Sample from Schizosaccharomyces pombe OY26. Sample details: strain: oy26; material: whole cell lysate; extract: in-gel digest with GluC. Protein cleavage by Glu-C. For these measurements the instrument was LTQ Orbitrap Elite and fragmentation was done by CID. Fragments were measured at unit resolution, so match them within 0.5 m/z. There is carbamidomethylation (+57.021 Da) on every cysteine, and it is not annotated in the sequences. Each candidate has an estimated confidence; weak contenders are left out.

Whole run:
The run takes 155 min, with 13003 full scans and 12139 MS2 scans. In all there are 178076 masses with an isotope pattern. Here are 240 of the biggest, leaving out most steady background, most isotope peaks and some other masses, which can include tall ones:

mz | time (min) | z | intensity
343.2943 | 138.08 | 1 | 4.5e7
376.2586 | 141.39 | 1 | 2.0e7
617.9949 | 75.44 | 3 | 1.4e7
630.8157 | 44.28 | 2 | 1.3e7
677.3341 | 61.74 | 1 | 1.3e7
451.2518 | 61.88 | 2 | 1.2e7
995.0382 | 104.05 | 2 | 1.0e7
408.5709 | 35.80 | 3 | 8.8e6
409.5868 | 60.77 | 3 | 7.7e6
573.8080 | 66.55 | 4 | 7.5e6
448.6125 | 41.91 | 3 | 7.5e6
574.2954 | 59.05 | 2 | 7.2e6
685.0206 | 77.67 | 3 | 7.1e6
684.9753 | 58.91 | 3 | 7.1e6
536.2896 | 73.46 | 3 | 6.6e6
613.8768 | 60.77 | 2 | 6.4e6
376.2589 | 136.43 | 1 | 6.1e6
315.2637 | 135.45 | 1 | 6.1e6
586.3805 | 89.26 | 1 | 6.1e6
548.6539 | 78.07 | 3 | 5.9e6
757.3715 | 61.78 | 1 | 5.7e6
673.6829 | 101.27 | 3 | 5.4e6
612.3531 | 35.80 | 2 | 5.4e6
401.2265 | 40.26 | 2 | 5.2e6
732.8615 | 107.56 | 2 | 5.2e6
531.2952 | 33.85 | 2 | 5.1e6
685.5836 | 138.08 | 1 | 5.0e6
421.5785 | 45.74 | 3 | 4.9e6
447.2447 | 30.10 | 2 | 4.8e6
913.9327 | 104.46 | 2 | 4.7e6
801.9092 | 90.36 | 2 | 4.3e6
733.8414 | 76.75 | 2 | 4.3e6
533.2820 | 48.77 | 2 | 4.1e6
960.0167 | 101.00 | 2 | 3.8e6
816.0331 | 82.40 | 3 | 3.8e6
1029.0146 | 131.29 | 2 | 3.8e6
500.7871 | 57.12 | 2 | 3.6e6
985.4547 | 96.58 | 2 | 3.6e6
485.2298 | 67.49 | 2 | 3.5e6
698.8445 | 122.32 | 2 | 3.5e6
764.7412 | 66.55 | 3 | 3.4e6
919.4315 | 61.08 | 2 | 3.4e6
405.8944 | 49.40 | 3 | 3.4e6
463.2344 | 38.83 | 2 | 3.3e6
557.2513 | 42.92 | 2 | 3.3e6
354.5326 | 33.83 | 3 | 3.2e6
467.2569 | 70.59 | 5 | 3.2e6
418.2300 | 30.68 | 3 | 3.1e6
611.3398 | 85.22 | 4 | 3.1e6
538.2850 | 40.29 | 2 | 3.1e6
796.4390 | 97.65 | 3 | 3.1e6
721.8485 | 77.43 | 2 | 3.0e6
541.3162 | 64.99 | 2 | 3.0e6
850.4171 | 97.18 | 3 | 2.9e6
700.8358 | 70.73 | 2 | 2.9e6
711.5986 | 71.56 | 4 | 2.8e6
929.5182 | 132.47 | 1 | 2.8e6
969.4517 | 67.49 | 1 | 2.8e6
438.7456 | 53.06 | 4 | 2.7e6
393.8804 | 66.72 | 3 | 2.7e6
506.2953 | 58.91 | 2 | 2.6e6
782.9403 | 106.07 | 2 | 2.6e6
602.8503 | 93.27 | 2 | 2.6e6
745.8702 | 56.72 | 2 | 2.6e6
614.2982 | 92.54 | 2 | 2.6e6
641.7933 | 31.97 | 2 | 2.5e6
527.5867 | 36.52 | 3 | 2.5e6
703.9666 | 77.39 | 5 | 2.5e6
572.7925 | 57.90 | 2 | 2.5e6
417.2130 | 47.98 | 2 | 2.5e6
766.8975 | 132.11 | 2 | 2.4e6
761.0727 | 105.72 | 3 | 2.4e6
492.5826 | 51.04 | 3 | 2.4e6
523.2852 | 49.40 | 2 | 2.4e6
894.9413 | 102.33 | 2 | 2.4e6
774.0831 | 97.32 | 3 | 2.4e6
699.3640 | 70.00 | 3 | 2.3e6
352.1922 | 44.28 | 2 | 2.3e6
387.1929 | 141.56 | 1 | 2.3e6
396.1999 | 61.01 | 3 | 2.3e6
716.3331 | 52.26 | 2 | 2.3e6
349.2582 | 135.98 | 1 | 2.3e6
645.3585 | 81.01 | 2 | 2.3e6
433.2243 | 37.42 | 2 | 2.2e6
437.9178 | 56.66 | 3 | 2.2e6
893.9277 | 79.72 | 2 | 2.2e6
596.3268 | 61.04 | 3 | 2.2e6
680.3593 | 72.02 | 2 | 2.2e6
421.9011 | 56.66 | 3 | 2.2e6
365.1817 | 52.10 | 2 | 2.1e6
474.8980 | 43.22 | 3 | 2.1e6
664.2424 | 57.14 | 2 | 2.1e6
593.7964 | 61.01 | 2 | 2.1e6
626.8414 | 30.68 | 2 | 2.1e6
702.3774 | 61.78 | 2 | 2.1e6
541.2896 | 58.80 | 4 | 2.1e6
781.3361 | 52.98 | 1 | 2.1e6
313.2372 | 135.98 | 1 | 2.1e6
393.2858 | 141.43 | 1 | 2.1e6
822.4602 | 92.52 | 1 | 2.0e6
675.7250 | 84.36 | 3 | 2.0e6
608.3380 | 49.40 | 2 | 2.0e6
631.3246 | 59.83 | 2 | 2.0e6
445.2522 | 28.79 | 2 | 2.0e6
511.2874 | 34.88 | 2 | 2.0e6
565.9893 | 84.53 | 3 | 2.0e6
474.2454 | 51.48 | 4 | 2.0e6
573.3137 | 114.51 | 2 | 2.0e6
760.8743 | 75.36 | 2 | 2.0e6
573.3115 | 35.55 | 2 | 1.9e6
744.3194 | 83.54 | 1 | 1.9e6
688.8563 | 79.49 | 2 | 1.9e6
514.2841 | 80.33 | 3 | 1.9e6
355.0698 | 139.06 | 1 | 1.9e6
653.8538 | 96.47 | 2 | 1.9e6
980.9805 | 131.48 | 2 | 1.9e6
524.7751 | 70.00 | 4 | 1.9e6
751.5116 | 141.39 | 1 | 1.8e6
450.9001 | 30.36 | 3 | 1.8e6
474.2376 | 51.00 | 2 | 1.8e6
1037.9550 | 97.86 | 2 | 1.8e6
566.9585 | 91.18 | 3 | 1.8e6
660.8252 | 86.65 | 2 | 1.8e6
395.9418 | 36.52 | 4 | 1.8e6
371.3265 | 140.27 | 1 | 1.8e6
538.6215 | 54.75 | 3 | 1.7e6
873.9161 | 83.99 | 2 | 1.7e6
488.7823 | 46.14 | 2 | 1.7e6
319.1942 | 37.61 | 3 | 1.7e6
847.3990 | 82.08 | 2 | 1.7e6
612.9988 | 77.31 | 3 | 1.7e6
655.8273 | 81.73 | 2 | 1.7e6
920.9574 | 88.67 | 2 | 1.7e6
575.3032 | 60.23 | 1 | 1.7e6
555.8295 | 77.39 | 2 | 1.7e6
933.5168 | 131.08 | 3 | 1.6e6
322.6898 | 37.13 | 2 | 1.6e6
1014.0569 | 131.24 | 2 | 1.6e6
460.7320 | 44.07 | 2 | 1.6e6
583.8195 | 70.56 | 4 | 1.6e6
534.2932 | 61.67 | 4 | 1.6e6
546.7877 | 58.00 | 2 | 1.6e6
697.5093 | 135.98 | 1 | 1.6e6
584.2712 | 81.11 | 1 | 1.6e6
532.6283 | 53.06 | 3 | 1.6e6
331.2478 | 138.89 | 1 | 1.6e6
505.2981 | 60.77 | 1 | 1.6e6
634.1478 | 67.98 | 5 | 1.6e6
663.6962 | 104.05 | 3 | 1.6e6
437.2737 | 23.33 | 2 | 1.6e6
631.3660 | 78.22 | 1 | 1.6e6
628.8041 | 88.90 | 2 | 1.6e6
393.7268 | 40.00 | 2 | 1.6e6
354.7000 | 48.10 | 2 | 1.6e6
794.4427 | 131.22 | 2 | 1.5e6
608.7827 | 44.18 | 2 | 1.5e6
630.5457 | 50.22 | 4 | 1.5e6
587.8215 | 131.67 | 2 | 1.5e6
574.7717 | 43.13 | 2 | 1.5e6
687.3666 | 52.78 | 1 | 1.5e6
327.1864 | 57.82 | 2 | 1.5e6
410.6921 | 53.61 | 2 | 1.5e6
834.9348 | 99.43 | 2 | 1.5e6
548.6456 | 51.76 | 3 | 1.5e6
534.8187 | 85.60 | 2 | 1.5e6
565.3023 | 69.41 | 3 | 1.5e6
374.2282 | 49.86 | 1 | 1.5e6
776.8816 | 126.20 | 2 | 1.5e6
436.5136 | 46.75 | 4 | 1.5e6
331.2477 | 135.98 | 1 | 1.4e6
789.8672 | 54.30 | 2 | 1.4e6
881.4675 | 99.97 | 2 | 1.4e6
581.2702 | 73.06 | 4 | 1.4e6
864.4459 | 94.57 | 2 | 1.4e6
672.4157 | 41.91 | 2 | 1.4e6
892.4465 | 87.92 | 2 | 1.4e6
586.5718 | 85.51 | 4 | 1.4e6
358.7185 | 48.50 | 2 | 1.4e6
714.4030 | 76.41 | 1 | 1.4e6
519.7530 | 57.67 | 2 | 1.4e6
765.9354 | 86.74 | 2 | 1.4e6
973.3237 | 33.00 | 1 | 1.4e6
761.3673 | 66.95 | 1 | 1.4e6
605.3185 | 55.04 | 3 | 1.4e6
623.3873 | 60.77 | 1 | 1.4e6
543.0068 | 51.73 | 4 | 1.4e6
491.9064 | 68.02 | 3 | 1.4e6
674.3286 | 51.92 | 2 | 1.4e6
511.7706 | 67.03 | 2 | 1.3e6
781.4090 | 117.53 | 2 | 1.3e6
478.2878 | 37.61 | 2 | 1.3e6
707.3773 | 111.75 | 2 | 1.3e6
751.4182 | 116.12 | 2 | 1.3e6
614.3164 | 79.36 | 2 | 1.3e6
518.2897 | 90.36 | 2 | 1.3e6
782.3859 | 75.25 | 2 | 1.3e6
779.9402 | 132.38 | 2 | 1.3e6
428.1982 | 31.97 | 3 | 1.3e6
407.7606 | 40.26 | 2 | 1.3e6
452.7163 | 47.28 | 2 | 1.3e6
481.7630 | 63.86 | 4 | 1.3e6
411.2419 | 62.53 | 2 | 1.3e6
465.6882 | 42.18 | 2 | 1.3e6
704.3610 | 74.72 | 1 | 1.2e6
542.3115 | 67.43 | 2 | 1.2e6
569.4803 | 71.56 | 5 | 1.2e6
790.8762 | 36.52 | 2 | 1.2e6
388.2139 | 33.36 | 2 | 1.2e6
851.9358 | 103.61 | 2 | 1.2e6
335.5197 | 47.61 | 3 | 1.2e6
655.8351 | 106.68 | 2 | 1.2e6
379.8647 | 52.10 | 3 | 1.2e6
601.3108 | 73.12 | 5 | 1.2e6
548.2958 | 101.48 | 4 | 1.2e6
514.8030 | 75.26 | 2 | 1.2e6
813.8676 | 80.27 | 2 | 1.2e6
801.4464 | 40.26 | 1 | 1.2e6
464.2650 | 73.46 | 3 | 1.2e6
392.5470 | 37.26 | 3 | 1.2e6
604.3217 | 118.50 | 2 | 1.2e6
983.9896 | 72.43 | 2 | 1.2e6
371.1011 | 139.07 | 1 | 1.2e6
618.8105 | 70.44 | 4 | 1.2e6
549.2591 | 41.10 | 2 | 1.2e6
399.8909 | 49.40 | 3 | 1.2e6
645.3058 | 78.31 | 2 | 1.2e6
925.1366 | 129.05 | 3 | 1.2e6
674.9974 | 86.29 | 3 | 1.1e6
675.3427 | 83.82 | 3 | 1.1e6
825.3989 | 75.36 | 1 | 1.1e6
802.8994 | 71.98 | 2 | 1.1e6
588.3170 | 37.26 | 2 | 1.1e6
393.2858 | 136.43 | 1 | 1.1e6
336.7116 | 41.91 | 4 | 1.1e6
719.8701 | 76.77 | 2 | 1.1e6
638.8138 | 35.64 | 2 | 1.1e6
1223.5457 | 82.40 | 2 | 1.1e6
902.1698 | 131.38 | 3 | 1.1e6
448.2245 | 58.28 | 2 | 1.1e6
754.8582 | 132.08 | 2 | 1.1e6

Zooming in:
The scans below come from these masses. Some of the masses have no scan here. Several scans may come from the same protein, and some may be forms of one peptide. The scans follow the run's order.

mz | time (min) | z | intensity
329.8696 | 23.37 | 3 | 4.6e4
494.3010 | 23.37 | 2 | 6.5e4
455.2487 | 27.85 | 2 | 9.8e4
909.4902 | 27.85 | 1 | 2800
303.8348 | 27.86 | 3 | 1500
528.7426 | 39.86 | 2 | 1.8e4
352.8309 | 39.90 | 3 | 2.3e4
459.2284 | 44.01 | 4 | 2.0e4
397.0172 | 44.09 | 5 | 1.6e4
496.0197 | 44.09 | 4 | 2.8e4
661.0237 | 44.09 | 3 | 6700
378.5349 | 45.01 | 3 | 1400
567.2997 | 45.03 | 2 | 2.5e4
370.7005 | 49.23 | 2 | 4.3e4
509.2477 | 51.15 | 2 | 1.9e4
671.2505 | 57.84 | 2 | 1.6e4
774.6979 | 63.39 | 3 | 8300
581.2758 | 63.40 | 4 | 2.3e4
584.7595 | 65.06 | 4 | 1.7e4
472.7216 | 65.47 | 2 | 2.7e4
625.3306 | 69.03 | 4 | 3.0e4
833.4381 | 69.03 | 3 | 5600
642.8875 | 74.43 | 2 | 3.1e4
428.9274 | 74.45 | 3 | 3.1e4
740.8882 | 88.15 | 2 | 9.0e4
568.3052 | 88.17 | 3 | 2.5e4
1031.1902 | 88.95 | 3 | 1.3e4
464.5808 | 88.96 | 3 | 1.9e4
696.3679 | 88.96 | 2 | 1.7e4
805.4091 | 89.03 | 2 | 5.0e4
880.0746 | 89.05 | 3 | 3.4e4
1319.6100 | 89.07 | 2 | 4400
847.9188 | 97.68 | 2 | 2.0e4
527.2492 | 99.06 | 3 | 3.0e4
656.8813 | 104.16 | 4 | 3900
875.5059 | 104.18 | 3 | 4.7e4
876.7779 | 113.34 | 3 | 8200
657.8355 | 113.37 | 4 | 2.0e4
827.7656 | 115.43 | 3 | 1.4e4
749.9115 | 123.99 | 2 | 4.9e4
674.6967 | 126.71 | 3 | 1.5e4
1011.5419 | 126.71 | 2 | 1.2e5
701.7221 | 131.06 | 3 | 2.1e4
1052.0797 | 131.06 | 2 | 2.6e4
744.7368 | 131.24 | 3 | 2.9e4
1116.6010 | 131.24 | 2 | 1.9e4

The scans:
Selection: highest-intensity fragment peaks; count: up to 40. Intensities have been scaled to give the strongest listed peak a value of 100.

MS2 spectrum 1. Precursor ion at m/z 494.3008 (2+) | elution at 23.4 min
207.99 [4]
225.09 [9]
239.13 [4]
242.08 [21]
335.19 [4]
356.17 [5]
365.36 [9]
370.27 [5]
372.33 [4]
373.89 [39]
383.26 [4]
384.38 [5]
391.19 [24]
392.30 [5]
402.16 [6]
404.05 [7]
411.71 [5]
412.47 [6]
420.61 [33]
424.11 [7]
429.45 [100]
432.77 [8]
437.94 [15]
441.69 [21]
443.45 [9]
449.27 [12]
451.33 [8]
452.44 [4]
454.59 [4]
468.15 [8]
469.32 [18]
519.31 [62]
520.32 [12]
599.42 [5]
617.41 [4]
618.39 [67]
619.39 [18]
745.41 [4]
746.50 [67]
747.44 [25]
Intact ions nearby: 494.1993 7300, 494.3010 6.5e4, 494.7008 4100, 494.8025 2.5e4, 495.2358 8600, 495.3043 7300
Interpretation: IQKVKSRE
ID confidence: 99%
Source protein: Keratin, type II cytoskeletal 1 (KRT1, P04264, Homo sapiens) (or a close relative), a common contaminant
Annotated peaks:
b2-NH3: 225.09
b2: 242.08
b3: 370.27
y6^2: 373.89
y3: 391.19
y3+i: 392.30
y7^2: 437.94
b4-H2O: 451.33
b4: 469.32
y4: 519.31
y4+i: 520.32
y5: 618.39
y5+i: 619.39
y6: 746.50
y6+i: 747.44

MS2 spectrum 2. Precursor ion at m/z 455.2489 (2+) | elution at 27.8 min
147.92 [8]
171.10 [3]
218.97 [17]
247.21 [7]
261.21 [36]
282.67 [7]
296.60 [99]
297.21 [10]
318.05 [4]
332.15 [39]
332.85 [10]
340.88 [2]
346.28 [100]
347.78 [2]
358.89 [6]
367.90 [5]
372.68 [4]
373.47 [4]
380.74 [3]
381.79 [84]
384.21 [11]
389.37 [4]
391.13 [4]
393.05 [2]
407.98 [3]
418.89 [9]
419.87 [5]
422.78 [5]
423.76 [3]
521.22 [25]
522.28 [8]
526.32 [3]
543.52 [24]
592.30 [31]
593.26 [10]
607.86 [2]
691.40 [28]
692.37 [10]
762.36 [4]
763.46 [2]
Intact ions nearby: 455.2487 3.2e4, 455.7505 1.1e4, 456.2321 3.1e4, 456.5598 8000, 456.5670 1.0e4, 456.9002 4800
Interpretation: RVQHAVAE
ID confidence: 99%
Source protein: Eukaryotic translation initiation factor 3 subunit G (tif35, P78795)
Annotated peaks:
y1: 147.92
y2: 218.97
b4^2: 261.21
b5^2: 296.60
y3: 318.05
b6^2: 346.28
b7^2: 381.79
b3: 384.21
b4: 521.22
b4+i: 522.28
y5: 526.32
b5: 592.30
b5+i: 593.26
b6: 691.40
b6+i: 692.37
b7: 762.36
b7+i: 763.46

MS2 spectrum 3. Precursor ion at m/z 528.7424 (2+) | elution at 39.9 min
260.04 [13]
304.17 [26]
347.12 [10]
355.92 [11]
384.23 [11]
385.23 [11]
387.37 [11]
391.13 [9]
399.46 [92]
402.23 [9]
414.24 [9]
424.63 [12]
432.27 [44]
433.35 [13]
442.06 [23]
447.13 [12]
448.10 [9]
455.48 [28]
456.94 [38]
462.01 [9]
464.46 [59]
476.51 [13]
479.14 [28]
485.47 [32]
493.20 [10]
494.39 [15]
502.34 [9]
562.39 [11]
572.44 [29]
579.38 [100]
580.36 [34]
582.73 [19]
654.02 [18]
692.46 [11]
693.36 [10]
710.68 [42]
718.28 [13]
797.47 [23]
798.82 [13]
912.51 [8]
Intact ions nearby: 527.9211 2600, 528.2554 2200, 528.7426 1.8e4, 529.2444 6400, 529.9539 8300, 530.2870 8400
Interpretation: SGDSMFKRE
ID confidence: 99%
Source protein: Eukaryotic translation initiation factor 3 subunit G (tif35, P78795)
Annotated peaks:
b3: 260.04
y2: 304.17
b4: 347.12
y5^2: 355.92
y6^2: 399.46
y3-H2O: 414.24
y3: 432.27
y3+i: 433.35
y7^2: 456.94
y8^2: 485.47
y4: 579.38
y4+i: 580.36
y6: 797.47
y7: 912.51

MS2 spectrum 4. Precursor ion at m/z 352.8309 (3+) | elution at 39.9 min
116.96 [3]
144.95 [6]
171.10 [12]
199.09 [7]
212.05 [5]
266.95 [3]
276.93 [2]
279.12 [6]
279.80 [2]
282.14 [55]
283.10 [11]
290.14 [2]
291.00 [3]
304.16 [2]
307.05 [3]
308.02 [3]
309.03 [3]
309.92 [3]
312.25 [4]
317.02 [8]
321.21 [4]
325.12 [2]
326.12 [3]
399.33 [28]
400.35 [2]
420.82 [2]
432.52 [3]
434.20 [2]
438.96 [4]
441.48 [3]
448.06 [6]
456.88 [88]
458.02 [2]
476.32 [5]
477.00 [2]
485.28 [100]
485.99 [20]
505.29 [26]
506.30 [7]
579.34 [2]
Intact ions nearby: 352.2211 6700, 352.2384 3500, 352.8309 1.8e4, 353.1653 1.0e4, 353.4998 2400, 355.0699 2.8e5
The same neutral mass as scan 3, at another charge and at about the same time. Shared peaks include that scan's y4, y6^2, y7^2 and y8^2.
Interpretation: SGDSMFKRE
ID confidence: 99%
Source protein: Eukaryotic translation initiation factor 3 subunit G (tif35, P78795)
Annotated peaks:
b2: 144.95
y6^2: 399.33
y7^2: 456.88
y8^2: 485.28
y4: 579.34

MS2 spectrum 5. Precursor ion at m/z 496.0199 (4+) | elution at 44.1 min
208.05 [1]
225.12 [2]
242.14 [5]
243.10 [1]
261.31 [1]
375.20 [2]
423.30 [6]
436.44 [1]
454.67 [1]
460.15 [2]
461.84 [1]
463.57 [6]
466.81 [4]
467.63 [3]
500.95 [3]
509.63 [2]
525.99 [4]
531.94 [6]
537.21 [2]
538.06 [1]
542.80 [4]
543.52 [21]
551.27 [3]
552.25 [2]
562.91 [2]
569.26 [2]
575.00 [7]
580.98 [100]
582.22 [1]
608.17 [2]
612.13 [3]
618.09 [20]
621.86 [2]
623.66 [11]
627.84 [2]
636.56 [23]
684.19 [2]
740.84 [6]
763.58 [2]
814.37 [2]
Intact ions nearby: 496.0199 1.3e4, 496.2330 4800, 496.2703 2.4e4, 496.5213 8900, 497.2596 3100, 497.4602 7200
Interpretation: LQITAGRHGDSVRNSKIE
ID confidence: 99%
Source protein: Keratin, type II cytoskeletal 1 (KRT1, P04264, Homo sapiens) (or a close relative), a common contaminant
Annotated peaks:
b2-NH3: 225.12
b2: 242.14
y7^2: 423.30
y16^3: 580.98
y17^3: 623.66

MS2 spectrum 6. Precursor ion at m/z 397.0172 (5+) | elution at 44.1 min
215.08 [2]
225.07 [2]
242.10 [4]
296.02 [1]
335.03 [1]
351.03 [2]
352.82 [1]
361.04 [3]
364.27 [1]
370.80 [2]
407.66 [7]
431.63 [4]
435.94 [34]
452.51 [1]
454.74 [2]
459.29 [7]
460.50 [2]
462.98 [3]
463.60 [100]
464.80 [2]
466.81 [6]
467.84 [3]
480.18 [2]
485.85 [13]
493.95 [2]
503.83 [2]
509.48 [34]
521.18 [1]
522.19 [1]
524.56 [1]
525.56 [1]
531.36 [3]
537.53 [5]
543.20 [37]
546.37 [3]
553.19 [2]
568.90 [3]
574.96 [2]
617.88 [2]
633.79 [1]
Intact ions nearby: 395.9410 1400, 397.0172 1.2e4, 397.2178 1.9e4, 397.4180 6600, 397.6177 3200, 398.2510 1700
Interpretation: LQITAGRHGDSVRNSKIE
ID confidence: 99%
Source protein: Keratin, type II cytoskeletal 1 (KRT1, P04264, Homo sapiens) (or a close relative), a common contaminant
Annotated peaks:
b2-NH3: 225.07
b2: 242.10
y13^3: 485.85
y14^3: 509.48
y15^3: 543.20
b11^2: 568.90

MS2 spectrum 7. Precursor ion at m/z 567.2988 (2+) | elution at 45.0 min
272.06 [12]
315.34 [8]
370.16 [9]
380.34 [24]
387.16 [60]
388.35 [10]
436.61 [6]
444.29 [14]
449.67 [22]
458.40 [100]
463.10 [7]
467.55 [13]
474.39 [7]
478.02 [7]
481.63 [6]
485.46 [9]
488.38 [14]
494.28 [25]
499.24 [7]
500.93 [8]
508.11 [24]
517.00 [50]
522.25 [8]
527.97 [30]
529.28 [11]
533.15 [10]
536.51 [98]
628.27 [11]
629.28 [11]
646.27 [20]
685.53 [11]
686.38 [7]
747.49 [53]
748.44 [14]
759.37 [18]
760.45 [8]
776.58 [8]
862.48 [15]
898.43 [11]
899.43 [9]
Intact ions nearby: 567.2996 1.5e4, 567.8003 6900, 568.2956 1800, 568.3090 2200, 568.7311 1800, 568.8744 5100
Interpretation: RDDSATLRVT
ID confidence: 99%
Source protein: Eukaryotic translation initiation factor 3 subunit G (tif35, P78795)
Annotated peaks:
b2: 272.06
b3-NH3: 370.16
b7^2: 380.34
b3: 387.16
b3+i: 388.35
b8^2: 458.40
b4: 474.39
y4: 488.38
b6-H2O: 628.27
b6-NH3: 629.28
b6: 646.27
y7: 747.49
y7+i: 748.44
b7: 759.37
b7+i: 760.45
y8: 862.48
b8-NH3: 898.43

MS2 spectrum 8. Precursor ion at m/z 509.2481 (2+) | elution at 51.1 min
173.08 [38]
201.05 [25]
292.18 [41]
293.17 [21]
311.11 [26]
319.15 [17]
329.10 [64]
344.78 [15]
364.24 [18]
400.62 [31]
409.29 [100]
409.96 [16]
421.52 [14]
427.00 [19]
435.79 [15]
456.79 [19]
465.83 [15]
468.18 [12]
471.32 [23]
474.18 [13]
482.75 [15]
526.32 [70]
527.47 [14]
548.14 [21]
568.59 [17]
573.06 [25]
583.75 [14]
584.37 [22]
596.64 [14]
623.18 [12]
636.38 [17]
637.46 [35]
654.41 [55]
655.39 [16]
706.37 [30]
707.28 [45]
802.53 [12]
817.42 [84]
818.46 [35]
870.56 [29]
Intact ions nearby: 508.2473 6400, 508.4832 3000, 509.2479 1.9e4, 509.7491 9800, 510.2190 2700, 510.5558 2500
Interpretation: SLYQSKYE
ID confidence: 99%
Source protein: Keratin, type II cytoskeletal 1 (KRT1, P04264, Homo sapiens) (or a close relative), a common contaminant
Annotated peaks:
a2: 173.08
b2: 201.05
y2: 311.11
b3: 364.24
y6^2: 409.29
y7^2: 465.83
b4-H2O: 474.18
y4: 526.32
y4+i: 527.47
y5-H2O: 636.38
y5: 654.41
y5+i: 655.39
b6: 707.28
y6: 817.42
y6+i: 818.46
b7: 870.56

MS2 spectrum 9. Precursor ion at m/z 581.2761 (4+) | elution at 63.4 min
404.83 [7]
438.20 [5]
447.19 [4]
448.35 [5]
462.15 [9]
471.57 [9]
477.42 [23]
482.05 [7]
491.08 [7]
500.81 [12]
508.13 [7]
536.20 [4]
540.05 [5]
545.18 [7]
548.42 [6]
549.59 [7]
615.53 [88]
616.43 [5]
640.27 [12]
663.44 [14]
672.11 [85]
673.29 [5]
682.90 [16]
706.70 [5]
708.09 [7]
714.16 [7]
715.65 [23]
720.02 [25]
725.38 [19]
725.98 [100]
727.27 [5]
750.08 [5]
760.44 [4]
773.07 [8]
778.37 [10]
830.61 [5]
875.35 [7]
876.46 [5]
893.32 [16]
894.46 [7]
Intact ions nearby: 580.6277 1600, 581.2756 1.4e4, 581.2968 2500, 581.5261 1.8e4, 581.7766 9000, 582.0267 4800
Interpretation: RDDSATLRVTNLSDDTREEE
ID confidence: 90%
Source protein: Eukaryotic translation initiation factor 3 subunit G (tif35, P78795)
Annotated peaks:
b13^3: 477.42
b11^2: 615.53
y5: 663.44
b12^2: 672.11
b18^3: 682.90
b13^2: 715.65
b19^3: 725.98
b14^2: 773.07
y6: 778.37
y7-H2O: 875.35
y7-H2O+i: 876.46
y7: 893.32
y7+i: 894.46

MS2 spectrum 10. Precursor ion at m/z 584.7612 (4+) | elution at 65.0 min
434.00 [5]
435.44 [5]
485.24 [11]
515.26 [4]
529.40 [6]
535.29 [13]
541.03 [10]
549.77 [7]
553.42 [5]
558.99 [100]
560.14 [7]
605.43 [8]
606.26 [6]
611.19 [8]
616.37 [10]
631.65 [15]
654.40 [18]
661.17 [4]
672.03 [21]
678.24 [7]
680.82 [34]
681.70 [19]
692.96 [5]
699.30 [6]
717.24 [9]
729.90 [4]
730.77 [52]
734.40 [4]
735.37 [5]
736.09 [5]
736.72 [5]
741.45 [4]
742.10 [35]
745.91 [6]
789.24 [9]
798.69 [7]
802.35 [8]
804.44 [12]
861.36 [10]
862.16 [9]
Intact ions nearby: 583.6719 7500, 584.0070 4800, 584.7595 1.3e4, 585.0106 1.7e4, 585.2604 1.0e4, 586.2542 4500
Interpretation: LKNMQDM[Oxidation]VEDYRNKYEDE
ID confidence: 75%
Alternative assignments: LKNM[Oxidation]QDMVEDYRNKYEDE (confidence 20%)
Source protein: Keratin, type II cytoskeletal 1 (KRT1, P04264, Homo sapiens) (or a close relative), a common contaminant
Annotated peaks (top candidate):
b9^2: 553.42
y8^2: 558.99
b10^2: 611.19
y9^2: 616.37
y10^2: 680.82
y11^2 or b17^3: 730.77
y17^3: 742.10
y13^2: 861.36

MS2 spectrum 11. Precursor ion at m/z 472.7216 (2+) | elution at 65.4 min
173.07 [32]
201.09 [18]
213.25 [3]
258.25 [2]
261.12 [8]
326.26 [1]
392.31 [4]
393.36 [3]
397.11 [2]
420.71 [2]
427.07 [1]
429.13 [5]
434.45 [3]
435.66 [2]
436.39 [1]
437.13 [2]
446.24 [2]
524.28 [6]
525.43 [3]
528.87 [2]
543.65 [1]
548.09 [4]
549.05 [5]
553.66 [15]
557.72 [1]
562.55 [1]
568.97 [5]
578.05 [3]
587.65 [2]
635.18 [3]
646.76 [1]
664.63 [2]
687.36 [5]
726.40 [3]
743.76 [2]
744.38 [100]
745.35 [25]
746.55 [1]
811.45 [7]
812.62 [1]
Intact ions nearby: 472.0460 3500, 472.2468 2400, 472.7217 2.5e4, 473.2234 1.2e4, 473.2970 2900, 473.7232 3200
Interpretation: SLGYKDFD
ID confidence: 99%
Source protein: Putative glycine dehydrogenase (decarboxylating), mitochondrial (gcv2, Q09785)
Annotated peaks:
a2: 173.07
b2: 201.09
y4: 524.28
y4+i: 525.43
y5: 687.36
y6-H2O: 726.40
y6: 744.38
y6+i: 745.35
b7: 811.45
b7+i: 812.62

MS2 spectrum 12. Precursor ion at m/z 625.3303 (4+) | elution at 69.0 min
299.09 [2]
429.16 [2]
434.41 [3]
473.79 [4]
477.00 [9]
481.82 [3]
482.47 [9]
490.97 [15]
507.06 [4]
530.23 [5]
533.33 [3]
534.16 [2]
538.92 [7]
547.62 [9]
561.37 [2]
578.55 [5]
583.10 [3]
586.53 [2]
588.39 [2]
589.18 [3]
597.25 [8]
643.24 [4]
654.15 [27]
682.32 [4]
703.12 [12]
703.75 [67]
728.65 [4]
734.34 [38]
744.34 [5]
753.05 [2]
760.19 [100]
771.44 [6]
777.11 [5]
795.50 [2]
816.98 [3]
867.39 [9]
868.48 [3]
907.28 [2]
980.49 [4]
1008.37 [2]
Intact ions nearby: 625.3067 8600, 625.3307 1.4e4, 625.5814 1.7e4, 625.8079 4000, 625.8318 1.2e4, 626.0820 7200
Interpretation: GLQPKDNNLLVNAPHPQKDIASE
ID confidence: 90%
Source protein: Putative glycine dehydrogenase (decarboxylating), mitochondrial (gcv2, Q09785)
Annotated peaks:
b3: 299.09
b8^2: 434.41
b9^2: 490.97
b10^2: 547.62
y10^2: 561.37
y11^2 or b11^2: 597.25
b12^2 or y12^2: 654.15
y13^2: 703.75
y20^3: 734.34
y14^2: 760.19
b8: 867.39
b8+i: 868.48
b9: 980.49

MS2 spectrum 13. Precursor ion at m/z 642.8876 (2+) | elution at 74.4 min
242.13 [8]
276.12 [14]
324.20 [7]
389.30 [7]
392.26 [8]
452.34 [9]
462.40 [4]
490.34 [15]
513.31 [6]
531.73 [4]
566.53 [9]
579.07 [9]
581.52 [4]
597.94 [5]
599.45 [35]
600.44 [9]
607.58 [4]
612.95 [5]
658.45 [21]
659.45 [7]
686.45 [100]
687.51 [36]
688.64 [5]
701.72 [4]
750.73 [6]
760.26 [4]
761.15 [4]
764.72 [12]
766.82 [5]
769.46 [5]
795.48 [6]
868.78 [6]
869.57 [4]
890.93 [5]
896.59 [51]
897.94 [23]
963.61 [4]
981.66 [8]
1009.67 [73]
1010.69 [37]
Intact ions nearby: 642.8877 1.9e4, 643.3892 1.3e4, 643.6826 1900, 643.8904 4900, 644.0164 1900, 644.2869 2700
Interpretation: RAVYPVPLLKE
ID confidence: 99%
Source protein: Putative glycine dehydrogenase (decarboxylating), mitochondrial (gcv2, Q09785)
Annotated peaks:
y2: 276.12
y3: 389.30
b7^2: 392.26
a4: 462.40
b4: 490.34
y5-H2O: 581.52
y5: 599.45
y5+i: 600.44
a6: 658.45
b6: 686.45
b6+i: 687.51
y7: 795.48
b8: 896.59
a9: 981.66
b9: 1009.67
b9+i: 1010.69

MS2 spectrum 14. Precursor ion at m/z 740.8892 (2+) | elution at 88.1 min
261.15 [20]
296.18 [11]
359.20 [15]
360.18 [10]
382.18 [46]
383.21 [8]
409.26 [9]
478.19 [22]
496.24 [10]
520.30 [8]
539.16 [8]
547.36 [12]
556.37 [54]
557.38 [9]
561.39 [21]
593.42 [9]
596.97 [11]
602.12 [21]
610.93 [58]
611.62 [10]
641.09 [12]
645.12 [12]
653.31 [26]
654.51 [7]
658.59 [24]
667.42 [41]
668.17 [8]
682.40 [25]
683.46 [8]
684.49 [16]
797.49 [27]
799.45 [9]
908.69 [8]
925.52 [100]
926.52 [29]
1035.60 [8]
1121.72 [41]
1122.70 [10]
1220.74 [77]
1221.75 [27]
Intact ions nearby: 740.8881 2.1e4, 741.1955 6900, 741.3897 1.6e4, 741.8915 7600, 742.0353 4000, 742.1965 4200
Interpretation: GGYKYLDQPVVLE
ID confidence: 99%
Source protein: Glutathione-independent glyoxalase DJ-1 (hsp3106, Q10356)
Annotated peaks:
y2: 261.15
y5: 556.37
y5+i: 557.38
b10^2: 561.39
y10-H2O^2: 593.42
b11^2: 610.93
b12^2 or y6-NH3: 667.42
b6: 682.40
b6+i: 683.46
y6: 684.49
b7: 797.49
y7: 799.45
b8: 925.52
b8+i: 926.52
b10: 1121.72
b10+i: 1122.70
b11: 1220.74
b11+i: 1221.75

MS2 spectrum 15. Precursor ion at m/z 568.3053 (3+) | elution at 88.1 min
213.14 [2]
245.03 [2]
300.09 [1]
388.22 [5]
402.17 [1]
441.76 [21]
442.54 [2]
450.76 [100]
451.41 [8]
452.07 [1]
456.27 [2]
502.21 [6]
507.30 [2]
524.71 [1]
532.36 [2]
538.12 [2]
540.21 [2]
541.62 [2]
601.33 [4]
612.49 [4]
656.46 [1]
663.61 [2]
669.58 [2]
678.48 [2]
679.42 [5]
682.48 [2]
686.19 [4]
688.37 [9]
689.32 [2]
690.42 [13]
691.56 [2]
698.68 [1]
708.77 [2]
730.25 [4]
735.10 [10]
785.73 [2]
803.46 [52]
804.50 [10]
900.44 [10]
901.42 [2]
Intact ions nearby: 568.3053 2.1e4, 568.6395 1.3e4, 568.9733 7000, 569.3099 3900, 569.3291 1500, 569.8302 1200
Interpretation: SFLKDVIPDSVRTPE
ID confidence: 99%
Source protein: Putative glycine dehydrogenase (decarboxylating), mitochondrial (gcv2, Q09785)
Annotated peaks:
b8-H2O^2 or y8-H2O^2: 441.76
y8^2 or b8^2: 450.76
y4: 502.21
y12-H2O^2: 669.58
y12^2: 678.48
b12^2: 679.42
y6: 688.37
y6+i: 689.32
b6: 690.42
b6+i: 691.56
y13^2: 735.10
b7 or y7: 803.46
y8 or b8: 900.44

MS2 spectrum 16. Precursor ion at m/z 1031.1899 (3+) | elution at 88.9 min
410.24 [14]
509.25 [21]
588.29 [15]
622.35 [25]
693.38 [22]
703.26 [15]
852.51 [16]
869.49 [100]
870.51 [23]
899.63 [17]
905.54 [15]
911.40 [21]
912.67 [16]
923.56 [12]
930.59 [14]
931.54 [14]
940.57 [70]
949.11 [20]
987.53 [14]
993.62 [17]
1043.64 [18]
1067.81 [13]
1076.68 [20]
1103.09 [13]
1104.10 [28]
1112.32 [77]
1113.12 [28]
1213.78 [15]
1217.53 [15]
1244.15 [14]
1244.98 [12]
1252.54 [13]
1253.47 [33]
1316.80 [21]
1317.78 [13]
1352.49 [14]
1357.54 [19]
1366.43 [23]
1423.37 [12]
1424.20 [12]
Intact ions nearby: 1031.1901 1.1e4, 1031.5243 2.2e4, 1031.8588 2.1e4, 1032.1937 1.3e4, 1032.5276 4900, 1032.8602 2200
Interpretation: unidentified

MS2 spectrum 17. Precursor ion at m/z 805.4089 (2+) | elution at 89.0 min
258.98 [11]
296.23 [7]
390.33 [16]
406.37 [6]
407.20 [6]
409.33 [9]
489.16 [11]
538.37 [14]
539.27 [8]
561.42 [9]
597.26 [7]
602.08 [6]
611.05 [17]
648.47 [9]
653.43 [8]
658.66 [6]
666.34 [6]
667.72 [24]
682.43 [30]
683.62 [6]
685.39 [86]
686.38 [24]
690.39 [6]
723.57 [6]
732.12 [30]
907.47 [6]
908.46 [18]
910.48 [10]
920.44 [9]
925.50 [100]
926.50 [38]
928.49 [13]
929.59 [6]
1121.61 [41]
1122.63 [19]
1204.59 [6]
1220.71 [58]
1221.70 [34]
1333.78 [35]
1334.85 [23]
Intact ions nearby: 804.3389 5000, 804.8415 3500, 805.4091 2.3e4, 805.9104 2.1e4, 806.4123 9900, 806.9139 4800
Relative to scan 14, the neutral mass is about 129.04 Da heavier. The peaks in common include that scan's b6, b8, b10, b10^2, b11 and b11^2. Moved by the same mass: that scan's y2 to 390.33 (y3 here), y5 to 685.39 (y6 here), y7 to 928.49 (y8 here).
Interpretation: GGYKYLDQPVVLEE
ID confidence: 99%
Source protein: Glutathione-independent glyoxalase DJ-1 (hsp3106, Q10356)
Annotated peaks:
y3: 390.33
b4: 406.37
y4: 489.16
b10^2: 561.42
b11^2: 611.05
b12^2: 667.72
b6: 682.43
b6+i: 683.62
y6: 685.39
y6+i: 686.38
b13^2: 732.12
b8-H2O: 907.47
b8-NH3: 908.46
y8-H2O: 910.48
b8: 925.50
b8+i: 926.50
y8: 928.49
y8+i: 929.59
b10: 1121.61
b10+i: 1122.63
y10: 1204.59
b11: 1220.71
b11+i: 1221.70
b12: 1333.78
b12+i: 1334.85

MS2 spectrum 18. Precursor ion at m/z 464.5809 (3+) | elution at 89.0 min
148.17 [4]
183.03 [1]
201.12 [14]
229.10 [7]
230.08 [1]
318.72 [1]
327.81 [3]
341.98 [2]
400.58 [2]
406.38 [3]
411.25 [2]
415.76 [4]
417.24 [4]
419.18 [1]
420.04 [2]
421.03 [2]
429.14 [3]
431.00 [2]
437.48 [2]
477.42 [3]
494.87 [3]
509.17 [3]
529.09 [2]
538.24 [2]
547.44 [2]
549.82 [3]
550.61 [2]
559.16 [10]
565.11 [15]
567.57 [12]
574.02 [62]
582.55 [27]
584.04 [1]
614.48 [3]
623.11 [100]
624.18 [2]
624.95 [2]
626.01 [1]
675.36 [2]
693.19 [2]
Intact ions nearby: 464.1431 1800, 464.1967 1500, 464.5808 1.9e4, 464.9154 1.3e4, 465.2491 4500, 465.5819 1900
Interpretation: DLARLLRDYQE
ID confidence: 85%
Alternative assignments: none of these (confidence 15%)
Source protein: Keratin, type II cytoskeletal 1 (KRT1, P04264, Homo sapiens) (or a close relative), a common contaminant
Annotated peaks:
y1: 148.17
a2: 201.12
b2: 229.10
b8^2: 477.42
b9^2: 559.16
y9^2: 582.55
b10^2: 623.11

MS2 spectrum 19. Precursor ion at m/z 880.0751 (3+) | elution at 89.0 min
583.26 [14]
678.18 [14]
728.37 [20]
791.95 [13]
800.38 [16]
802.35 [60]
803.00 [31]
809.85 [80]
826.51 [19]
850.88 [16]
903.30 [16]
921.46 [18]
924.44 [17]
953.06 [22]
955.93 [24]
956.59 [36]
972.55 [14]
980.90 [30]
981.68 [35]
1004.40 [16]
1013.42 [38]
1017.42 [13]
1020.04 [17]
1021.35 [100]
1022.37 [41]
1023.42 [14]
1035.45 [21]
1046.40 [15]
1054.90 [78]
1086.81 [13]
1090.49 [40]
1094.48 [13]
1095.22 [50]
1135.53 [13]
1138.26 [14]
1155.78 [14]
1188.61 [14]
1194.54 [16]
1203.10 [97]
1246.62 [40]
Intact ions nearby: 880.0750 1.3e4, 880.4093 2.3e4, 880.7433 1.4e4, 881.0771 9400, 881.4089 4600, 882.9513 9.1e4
Interpretation: SQLMAFGSVNPNEKNPPVNYSESE
ID confidence: 99%
Source protein: Putative glycine dehydrogenase (decarboxylating), mitochondrial (gcv2, Q09785)
Annotated peaks:
y6: 728.37
b15-H2O^2: 800.38
y14^2: 802.35
b15^2: 809.85
b9: 921.46
y8: 924.44
b18^2: 955.93
y18^2: 980.90
b19^2: 1013.42
b10-H2O: 1017.42
y9: 1021.35
y9+i: 1022.37
b10: 1035.45
y19^2: 1054.90
y20^2: 1090.49
b20^2: 1094.48
y10: 1135.53
b21^2: 1138.26
y21^2: 1155.78

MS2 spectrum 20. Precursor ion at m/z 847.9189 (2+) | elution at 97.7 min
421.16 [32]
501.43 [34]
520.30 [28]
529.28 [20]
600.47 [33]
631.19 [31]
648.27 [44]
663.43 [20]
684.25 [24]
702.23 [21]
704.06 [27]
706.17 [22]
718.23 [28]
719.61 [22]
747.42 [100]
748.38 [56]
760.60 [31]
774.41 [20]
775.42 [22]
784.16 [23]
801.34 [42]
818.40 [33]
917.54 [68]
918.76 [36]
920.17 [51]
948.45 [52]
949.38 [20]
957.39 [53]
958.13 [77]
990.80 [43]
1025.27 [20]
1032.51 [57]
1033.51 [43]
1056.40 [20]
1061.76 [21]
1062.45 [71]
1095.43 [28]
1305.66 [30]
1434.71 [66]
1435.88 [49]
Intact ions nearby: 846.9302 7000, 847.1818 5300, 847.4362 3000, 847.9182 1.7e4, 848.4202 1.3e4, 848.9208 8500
Interpretation: VKVCLFVADGTDEIE
ID confidence: 98%
Source protein: Glutathione-independent glyoxalase DJ-1 (hsp3106, Q10356)
Annotated peaks:
b5: 600.47
y6: 663.43
b6: 747.42
b6+i: 748.38
b14^2: 774.41
b8: 917.54
y9: 948.45
y9+i: 949.38
b9: 1032.51
b9+i: 1033.51
y10: 1095.43
b12: 1305.66
b13: 1434.71
b13+i: 1435.88

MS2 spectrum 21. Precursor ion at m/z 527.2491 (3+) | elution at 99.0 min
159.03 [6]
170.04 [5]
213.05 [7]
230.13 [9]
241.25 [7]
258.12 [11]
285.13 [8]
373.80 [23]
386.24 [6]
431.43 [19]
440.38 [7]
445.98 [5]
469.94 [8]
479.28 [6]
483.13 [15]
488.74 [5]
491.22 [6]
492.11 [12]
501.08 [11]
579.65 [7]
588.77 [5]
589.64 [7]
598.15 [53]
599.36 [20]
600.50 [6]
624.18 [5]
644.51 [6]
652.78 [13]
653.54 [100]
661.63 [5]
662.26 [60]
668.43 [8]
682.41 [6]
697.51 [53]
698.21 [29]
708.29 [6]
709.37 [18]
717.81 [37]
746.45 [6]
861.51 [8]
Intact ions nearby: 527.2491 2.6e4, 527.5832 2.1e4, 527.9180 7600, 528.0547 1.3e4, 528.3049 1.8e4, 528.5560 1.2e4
Interpretation: WAQWFDFSKVHE
ID confidence: 99%
Source protein: SWI/SNF and RSC complexes subunit ssr1 (ssr1, O13788)
Annotated peaks:
a2: 230.13
b2: 258.12
y2: 285.13
y6^2: 373.80
b3: 386.24
y7^2: 431.43
b7^2: 491.22
y9-H2O^2: 588.77
y9^2: 598.15
y10-H2O^2: 652.78
y10^2: 662.26
y11^2: 697.51
y6: 746.45
y7: 861.51

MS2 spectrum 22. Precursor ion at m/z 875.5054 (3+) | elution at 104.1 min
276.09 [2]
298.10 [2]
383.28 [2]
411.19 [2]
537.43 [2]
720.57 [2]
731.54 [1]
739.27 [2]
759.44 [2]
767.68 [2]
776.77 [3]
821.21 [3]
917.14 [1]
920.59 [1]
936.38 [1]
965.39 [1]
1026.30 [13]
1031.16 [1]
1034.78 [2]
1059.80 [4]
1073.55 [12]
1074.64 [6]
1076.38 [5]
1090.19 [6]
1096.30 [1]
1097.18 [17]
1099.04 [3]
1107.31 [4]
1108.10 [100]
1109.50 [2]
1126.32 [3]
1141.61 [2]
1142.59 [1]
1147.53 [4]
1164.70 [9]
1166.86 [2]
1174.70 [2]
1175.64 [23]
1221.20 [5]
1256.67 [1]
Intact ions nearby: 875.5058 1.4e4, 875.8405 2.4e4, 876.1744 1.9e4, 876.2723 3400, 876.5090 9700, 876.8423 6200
Interpretation: IAIIPGGGLGAKTLSTTPFVQQVVKE
ID confidence: 90%
Source protein: Glutathione-independent glyoxalase DJ-1 (hsp3106, Q10356)
Annotated peaks:
b3: 298.10
b4: 411.19
y9: 1073.55
y9+i: 1074.64
b22^2: 1076.38
y22^2: 1108.10
b24^2: 1175.64

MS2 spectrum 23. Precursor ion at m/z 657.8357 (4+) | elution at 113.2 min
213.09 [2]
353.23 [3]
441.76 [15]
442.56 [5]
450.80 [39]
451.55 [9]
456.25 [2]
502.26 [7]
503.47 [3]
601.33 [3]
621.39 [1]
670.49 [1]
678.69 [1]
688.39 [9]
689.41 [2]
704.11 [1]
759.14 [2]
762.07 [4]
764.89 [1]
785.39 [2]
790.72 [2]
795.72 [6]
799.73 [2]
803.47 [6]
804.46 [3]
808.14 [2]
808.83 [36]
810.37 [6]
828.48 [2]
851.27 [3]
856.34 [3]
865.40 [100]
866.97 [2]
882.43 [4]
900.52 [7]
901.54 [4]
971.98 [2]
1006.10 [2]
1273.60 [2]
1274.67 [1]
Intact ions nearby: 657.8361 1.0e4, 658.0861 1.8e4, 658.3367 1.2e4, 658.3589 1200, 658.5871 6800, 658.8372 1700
Interpretation: SLGYKDFDSFLKDVIPDSVRTPE
ID confidence: 99%
Source protein: Putative glycine dehydrogenase (decarboxylating), mitochondrial (gcv2, Q09785)
Annotated peaks:
y8-H2O^2: 441.76
y8^2: 450.80
y4: 502.26
y5: 601.33
y6: 688.39
y6+i: 689.41
b13^2: 759.14
y7-H2O: 785.39
y7: 803.47
y7+i: 804.46
y14^2 or b14^2: 808.83
y21^3: 810.37
b15^2: 865.40
y8-H2O: 882.43
b11: 1273.60
b11+i: 1274.67

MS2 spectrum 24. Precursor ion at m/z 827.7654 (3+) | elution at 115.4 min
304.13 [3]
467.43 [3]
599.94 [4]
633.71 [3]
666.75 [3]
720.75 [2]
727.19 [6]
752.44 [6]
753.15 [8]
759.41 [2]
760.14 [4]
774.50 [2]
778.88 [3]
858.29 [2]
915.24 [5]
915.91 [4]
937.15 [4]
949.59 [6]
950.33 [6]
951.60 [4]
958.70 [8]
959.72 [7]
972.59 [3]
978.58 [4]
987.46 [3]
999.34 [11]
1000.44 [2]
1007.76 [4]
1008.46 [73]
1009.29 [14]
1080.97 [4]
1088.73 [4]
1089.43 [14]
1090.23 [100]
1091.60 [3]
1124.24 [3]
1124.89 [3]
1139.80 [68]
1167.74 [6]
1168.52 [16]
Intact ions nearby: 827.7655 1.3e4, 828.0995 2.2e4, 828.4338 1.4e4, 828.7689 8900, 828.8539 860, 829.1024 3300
Interpretation: FSAPWGIFKRAEIPIDSVYVGE
ID confidence: 90%
Source protein: Glutathione-independent glyoxalase DJ-1 (hsp3106, Q10356)
Annotated peaks:
y3: 304.13
b13^2: 752.44
b7: 759.41
b16^2: 915.24
b17^2: 958.70
y9: 978.58
b18-H2O^2: 999.34
b18^2: 1008.46
y19^2: 1088.73
b19^2: 1089.43
y10: 1091.60
y20^2: 1124.24

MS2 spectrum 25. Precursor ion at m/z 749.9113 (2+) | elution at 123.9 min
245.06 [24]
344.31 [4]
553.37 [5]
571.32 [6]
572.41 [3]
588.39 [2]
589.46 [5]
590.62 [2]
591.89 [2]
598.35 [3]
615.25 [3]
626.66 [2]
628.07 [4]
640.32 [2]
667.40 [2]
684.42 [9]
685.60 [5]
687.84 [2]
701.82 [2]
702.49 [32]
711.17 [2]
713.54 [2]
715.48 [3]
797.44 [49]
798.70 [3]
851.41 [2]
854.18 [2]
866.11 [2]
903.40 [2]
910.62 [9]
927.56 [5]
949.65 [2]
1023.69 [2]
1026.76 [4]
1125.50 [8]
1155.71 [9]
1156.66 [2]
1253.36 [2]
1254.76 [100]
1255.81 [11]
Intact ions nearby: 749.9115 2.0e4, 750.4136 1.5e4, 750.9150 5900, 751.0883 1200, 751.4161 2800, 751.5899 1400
Interpretation: FLLSQLPQVEVPE
ID confidence: 99%
Source protein: SWI/SNF and RSC complexes subunit ssr1 (ssr1, O13788)
Annotated peaks:
y2: 245.06
y3: 344.31
b5-H2O: 571.32
b5: 589.46
b5+i: 590.62
b6-H2O: 684.42
b6: 702.49
y7: 797.44
y8 or b8-NH3: 910.62
b8: 927.56
b9: 1026.76
y10: 1125.50
b10: 1155.71
b10+i: 1156.66
b11: 1254.76
b11+i: 1255.81

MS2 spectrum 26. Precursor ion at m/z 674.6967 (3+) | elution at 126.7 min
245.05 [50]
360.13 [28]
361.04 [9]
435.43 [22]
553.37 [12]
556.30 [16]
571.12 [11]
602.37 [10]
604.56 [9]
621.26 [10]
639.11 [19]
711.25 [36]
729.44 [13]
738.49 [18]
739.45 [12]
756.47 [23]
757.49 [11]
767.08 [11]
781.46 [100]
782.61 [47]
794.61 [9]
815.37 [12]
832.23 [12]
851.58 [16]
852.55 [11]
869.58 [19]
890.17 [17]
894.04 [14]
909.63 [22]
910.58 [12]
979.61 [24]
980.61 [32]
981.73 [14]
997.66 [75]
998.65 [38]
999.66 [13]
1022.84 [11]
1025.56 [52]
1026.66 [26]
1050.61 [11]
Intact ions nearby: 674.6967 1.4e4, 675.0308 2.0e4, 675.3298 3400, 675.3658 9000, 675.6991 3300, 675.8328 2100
Interpretation: VTINQSLLQPLNVEIDPE
ID confidence: 90%
Source protein: Keratin, type II cytoskeletal 1 (KRT1, P04264, Homo sapiens) (or a close relative), a common contaminant
Annotated peaks:
y2: 245.05
y3: 360.13
y3+i: 361.04
b5: 556.30
y5: 602.37
b11^2: 604.56
b13^2: 711.25
b7-H2O: 738.49
b7: 756.47
b7+i: 757.49
y7: 815.37
b15^2: 832.23
b8-H2O: 851.58
b8: 869.58
b9-H2O: 979.61
b9: 997.66
b9+i: 998.65
y9: 1025.56
y9+i: 1026.66

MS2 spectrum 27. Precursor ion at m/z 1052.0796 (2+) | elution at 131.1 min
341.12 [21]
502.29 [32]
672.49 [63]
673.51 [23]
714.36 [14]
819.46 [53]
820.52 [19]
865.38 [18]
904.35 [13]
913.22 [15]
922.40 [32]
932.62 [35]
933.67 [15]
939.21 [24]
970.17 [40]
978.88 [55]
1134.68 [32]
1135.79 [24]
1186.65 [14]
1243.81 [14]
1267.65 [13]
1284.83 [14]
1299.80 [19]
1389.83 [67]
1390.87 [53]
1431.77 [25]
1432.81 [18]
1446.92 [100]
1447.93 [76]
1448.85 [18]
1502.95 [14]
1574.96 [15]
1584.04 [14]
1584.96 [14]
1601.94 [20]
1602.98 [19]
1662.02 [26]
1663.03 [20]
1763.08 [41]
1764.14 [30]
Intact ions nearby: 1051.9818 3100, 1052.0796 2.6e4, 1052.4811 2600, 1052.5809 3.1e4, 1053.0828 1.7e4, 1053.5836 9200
Interpretation: NLITSQGPGTAMLFGLKLLE
ID confidence: 99%
Source protein: Glutathione-independent glyoxalase DJ-1 (hsp3106, Q10356)
Annotated peaks:
b3: 341.12
y4: 502.29
y6: 672.49
y6+i: 673.51
b7: 714.36
y7: 819.46
y7+i: 820.52
b18^2: 922.40
y8: 932.62
y8+i: 933.67
b19^2: 978.88
y10: 1134.68
y10+i: 1135.79
b13-NH3: 1267.65
b13: 1284.83
y13: 1389.83
y13+i: 1390.87
b14: 1431.77
b14+i: 1432.81
y14: 1446.92
y14+i: 1447.93
y15: 1574.96
b16-H2O: 1584.04
b16-H2O+i: 1584.96
b16: 1601.94
b16+i: 1602.98
y16: 1662.02
y16+i: 1663.03
y17: 1763.08
y17+i: 1764.14

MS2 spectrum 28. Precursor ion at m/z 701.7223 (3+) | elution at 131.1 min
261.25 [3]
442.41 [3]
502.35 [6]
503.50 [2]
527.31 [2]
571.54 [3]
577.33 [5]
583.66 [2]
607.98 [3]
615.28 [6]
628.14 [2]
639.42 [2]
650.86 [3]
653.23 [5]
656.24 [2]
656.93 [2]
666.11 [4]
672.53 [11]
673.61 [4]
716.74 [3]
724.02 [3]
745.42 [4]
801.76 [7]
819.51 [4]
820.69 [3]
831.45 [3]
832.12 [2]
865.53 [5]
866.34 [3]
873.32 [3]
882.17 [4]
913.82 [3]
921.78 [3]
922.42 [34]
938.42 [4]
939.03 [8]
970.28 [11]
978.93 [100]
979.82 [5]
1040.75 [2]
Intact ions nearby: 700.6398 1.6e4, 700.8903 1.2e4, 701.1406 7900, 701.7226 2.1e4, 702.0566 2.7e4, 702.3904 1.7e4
Same neutral mass as scan 27, at another charge and at about the same time. Shared peaks include that scan's b18^2, b19^2, y4, y6 and y7.
Interpretation: NLITSQGPGTAMLFGLKLLE
ID confidence: 99%
Source protein: Glutathione-independent glyoxalase DJ-1 (hsp3106, Q10356)
Annotated peaks:
y2: 261.25
b4: 442.41
y4: 502.35
y4+i: 503.50
b6-H2O: 639.42
y6: 672.53
y6+i: 673.61
y14^2: 724.02
y7: 819.51
y16^2: 831.45
b17^2: 865.53
y17^2: 882.17
b18^2: 922.42
b19^2: 978.93
b11: 1040.75

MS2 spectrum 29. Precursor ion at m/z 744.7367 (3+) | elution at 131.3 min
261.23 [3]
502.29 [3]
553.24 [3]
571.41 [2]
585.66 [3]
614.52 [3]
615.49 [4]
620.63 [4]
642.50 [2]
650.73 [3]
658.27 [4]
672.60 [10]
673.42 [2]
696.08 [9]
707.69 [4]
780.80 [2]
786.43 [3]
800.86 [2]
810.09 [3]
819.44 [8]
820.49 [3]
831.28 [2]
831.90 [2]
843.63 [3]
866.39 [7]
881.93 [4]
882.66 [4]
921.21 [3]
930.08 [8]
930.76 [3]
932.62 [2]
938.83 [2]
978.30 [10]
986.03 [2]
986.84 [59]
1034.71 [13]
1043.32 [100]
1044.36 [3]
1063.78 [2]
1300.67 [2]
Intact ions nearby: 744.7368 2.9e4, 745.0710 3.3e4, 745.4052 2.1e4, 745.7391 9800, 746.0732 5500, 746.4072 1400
Compared with scan 28, the neutral mass is about 129.04 Da heavier. Shared peaks include scan 28's y2, y4, y6, y7 and y17^2. Shifted by that mass, divided by the ion's charge: that scan's b4 to 571.41 (b5 here), b18^2 to 986.84 (b19^2 here), b19^2 to 1043.32 (b20^2 here).
Interpretation: ENLITSQGPGTAMLFGLKLLE
ID confidence: 99%
Source protein: Glutathione-independent glyoxalase DJ-1 (hsp3106, Q10356)
Annotated peaks:
y2: 261.23
y4: 502.29
b5-H2O: 553.24
b5: 571.41
y5: 615.49
b6: 658.27
y6: 672.60
y6+i: 673.42
b7: 786.43
y7: 819.44
y7+i: 820.49
b8: 843.63
y17^2: 881.93
y8: 932.62
y18^2: 938.83
b19^2: 986.84
b20^2: 1043.32
y9: 1063.78
b13: 1300.67

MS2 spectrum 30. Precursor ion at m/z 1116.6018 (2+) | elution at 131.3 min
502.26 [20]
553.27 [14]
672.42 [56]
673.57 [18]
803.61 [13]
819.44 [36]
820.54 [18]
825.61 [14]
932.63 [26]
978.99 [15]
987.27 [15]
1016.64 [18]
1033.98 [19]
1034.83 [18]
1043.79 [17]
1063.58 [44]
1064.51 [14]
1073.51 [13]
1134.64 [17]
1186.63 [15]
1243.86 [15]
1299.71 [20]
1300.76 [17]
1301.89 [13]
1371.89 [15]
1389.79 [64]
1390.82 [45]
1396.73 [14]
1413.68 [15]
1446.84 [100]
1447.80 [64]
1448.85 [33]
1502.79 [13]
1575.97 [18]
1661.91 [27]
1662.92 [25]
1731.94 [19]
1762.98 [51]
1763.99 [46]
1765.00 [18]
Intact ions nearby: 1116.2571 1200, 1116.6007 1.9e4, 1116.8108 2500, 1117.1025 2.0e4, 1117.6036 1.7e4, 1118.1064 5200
Same neutral mass as scan 29, in a different charge state and at about the same time. Recurring here: scan 29's y4, y6, y7, y8 and y9.
Interpretation: ENLITSQGPGTAMLFGLKLLE
ID confidence: 99%
Source protein: Glutathione-independent glyoxalase DJ-1 (hsp3106, Q10356)
Annotated peaks:
y4: 502.26
b5-H2O: 553.27
y6: 672.42
y6+i: 673.57
y7: 819.44
y7+i: 820.54
y8: 932.63
y9: 1063.58
y9+i: 1064.51
y10: 1134.64
y13: 1389.79
y13+i: 1390.82
b14-NH3: 1396.73
b14: 1413.68
y14: 1446.84
y14+i: 1447.80
y16: 1661.91
y16+i: 1662.92
y17: 1762.98
y17+i: 1763.99

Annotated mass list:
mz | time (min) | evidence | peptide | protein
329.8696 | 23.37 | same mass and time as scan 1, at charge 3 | IQKVKSRE | KRT1 of Homo sapiens (or a close relative), a contaminant
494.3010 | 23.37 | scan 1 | IQKVKSRE | KRT1 of Homo sapiens (or a close relative), a contaminant
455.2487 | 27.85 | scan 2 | RVQHAVAE | tif35
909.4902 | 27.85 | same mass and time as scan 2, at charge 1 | RVQHAVAE | tif35
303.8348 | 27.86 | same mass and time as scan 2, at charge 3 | RVQHAVAE | tif35
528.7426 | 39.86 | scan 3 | SGDSMFKRE | tif35
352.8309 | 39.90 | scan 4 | SGDSMFKRE | tif35
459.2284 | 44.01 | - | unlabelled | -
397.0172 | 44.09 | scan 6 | LQITAGRHGDSVRNSKIE | KRT1 of Homo sapiens (or a close relative), a contaminant
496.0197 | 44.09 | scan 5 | LQITAGRHGDSVRNSKIE | KRT1 of Homo sapiens (or a close relative), a contaminant
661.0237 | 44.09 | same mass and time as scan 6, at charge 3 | LQITAGRHGDSVRNSKIE | KRT1 of Homo sapiens (or a close relative), a contaminant
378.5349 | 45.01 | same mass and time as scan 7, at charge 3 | RDDSATLRVT | tif35
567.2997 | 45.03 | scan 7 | RDDSATLRVT | tif35
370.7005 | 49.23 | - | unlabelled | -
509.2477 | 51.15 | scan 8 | SLYQSKYE | KRT1 of Homo sapiens (or a close relative), a contaminant
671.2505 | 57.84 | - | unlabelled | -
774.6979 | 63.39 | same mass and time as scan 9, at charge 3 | RDDSATLRVTNLSDDTREEE | tif35
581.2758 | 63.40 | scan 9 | RDDSATLRVTNLSDDTREEE | tif35
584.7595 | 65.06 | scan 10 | LKNMQDM[Oxidation]VEDYRNKYEDE (site uncertain) | KRT1 of Homo sapiens (or a close relative), a contaminant
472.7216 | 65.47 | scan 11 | SLGYKDFD | gcv2
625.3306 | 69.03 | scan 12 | GLQPKDNNLLVNAPHPQKDIASE | gcv2
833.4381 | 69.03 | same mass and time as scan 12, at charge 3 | GLQPKDNNLLVNAPHPQKDIASE | gcv2
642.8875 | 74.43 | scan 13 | RAVYPVPLLKE | gcv2
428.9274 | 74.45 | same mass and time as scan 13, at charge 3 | RAVYPVPLLKE | gcv2
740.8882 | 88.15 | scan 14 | GGYKYLDQPVVLE | hsp3106
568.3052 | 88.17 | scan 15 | SFLKDVIPDSVRTPE | gcv2
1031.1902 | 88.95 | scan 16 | unlabelled | -
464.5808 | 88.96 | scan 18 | DLARLLRDYQE | KRT1 of Homo sapiens (or a close relative), a contaminant
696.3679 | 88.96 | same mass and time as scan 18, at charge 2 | DLARLLRDYQE | KRT1 of Homo sapiens (or a close relative), a contaminant
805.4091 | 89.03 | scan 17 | GGYKYLDQPVVLEE | hsp3106
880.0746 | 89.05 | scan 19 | SQLMAFGSVNPNEKNPPVNYSESE | gcv2
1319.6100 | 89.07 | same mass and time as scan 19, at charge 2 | SQLMAFGSVNPNEKNPPVNYSESE | gcv2
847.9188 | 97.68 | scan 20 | VKVCLFVADGTDEIE | hsp3106
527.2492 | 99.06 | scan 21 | WAQWFDFSKVHE | ssr1
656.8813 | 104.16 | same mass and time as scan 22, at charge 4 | IAIIPGGGLGAKTLSTTPFVQQVVKE | hsp3106
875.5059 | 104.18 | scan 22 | IAIIPGGGLGAKTLSTTPFVQQVVKE | hsp3106
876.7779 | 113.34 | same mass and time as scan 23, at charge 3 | SLGYKDFDSFLKDVIPDSVRTPE | gcv2
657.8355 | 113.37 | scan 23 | SLGYKDFDSFLKDVIPDSVRTPE | gcv2
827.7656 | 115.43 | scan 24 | FSAPWGIFKRAEIPIDSVYVGE | hsp3106
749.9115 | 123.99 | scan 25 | FLLSQLPQVEVPE | ssr1
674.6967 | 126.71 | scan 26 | VTINQSLLQPLNVEIDPE | KRT1 of Homo sapiens (or a close relative), a contaminant
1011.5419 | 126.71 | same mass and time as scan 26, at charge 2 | VTINQSLLQPLNVEIDPE | KRT1 of Homo sapiens (or a close relative), a contaminant
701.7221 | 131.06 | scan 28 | NLITSQGPGTAMLFGLKLLE | hsp3106
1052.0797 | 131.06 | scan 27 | NLITSQGPGTAMLFGLKLLE | hsp3106
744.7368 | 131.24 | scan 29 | ENLITSQGPGTAMLFGLKLLE | hsp3106
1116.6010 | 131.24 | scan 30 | ENLITSQGPGTAMLFGLKLLE | hsp3106

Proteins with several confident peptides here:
- Scans 1, 5, 6, 8, 10, 18 and 26: 6 peptides of Keratin, type II cytoskeletal 1 (KRT1, P04264, Homo sapiens), a common contaminant. These scans cover residues 155-180, 256-273, 371-378, 380-397 and 457-467 of its 644 residues.
- Scans 2, 3, 4, 7 and 9: 4 peptides of Eukaryotic translation initiation factor 3 subunit G (tif35, P78795). These scans cover residues 60-67 and 189-217 of its 282 residues.
- Scans 11, 12, 13, 15, 19 and 23: 6 peptides of Putative glycine dehydrogenase (decarboxylating), mitochondrial (gcv2, Q09785). These scans cover residues 81-127, 962-984 and 994-1004 of its 1031 residues.
- Scans 14, 17, 20, 22, 24, 27, 28, 29 and 30: 7 peptides of Glutathione-independent glyoxalase DJ-1 (hsp3106, Q10356). These scans cover residues 2-38, 73-98 and 140-173 of its 191 residues.
- Scans 21 and 25: 2 peptides of SWI/SNF and RSC complexes subunit ssr1 (ssr1, O13788). These scans cover residues 44-68 of its 527 residues.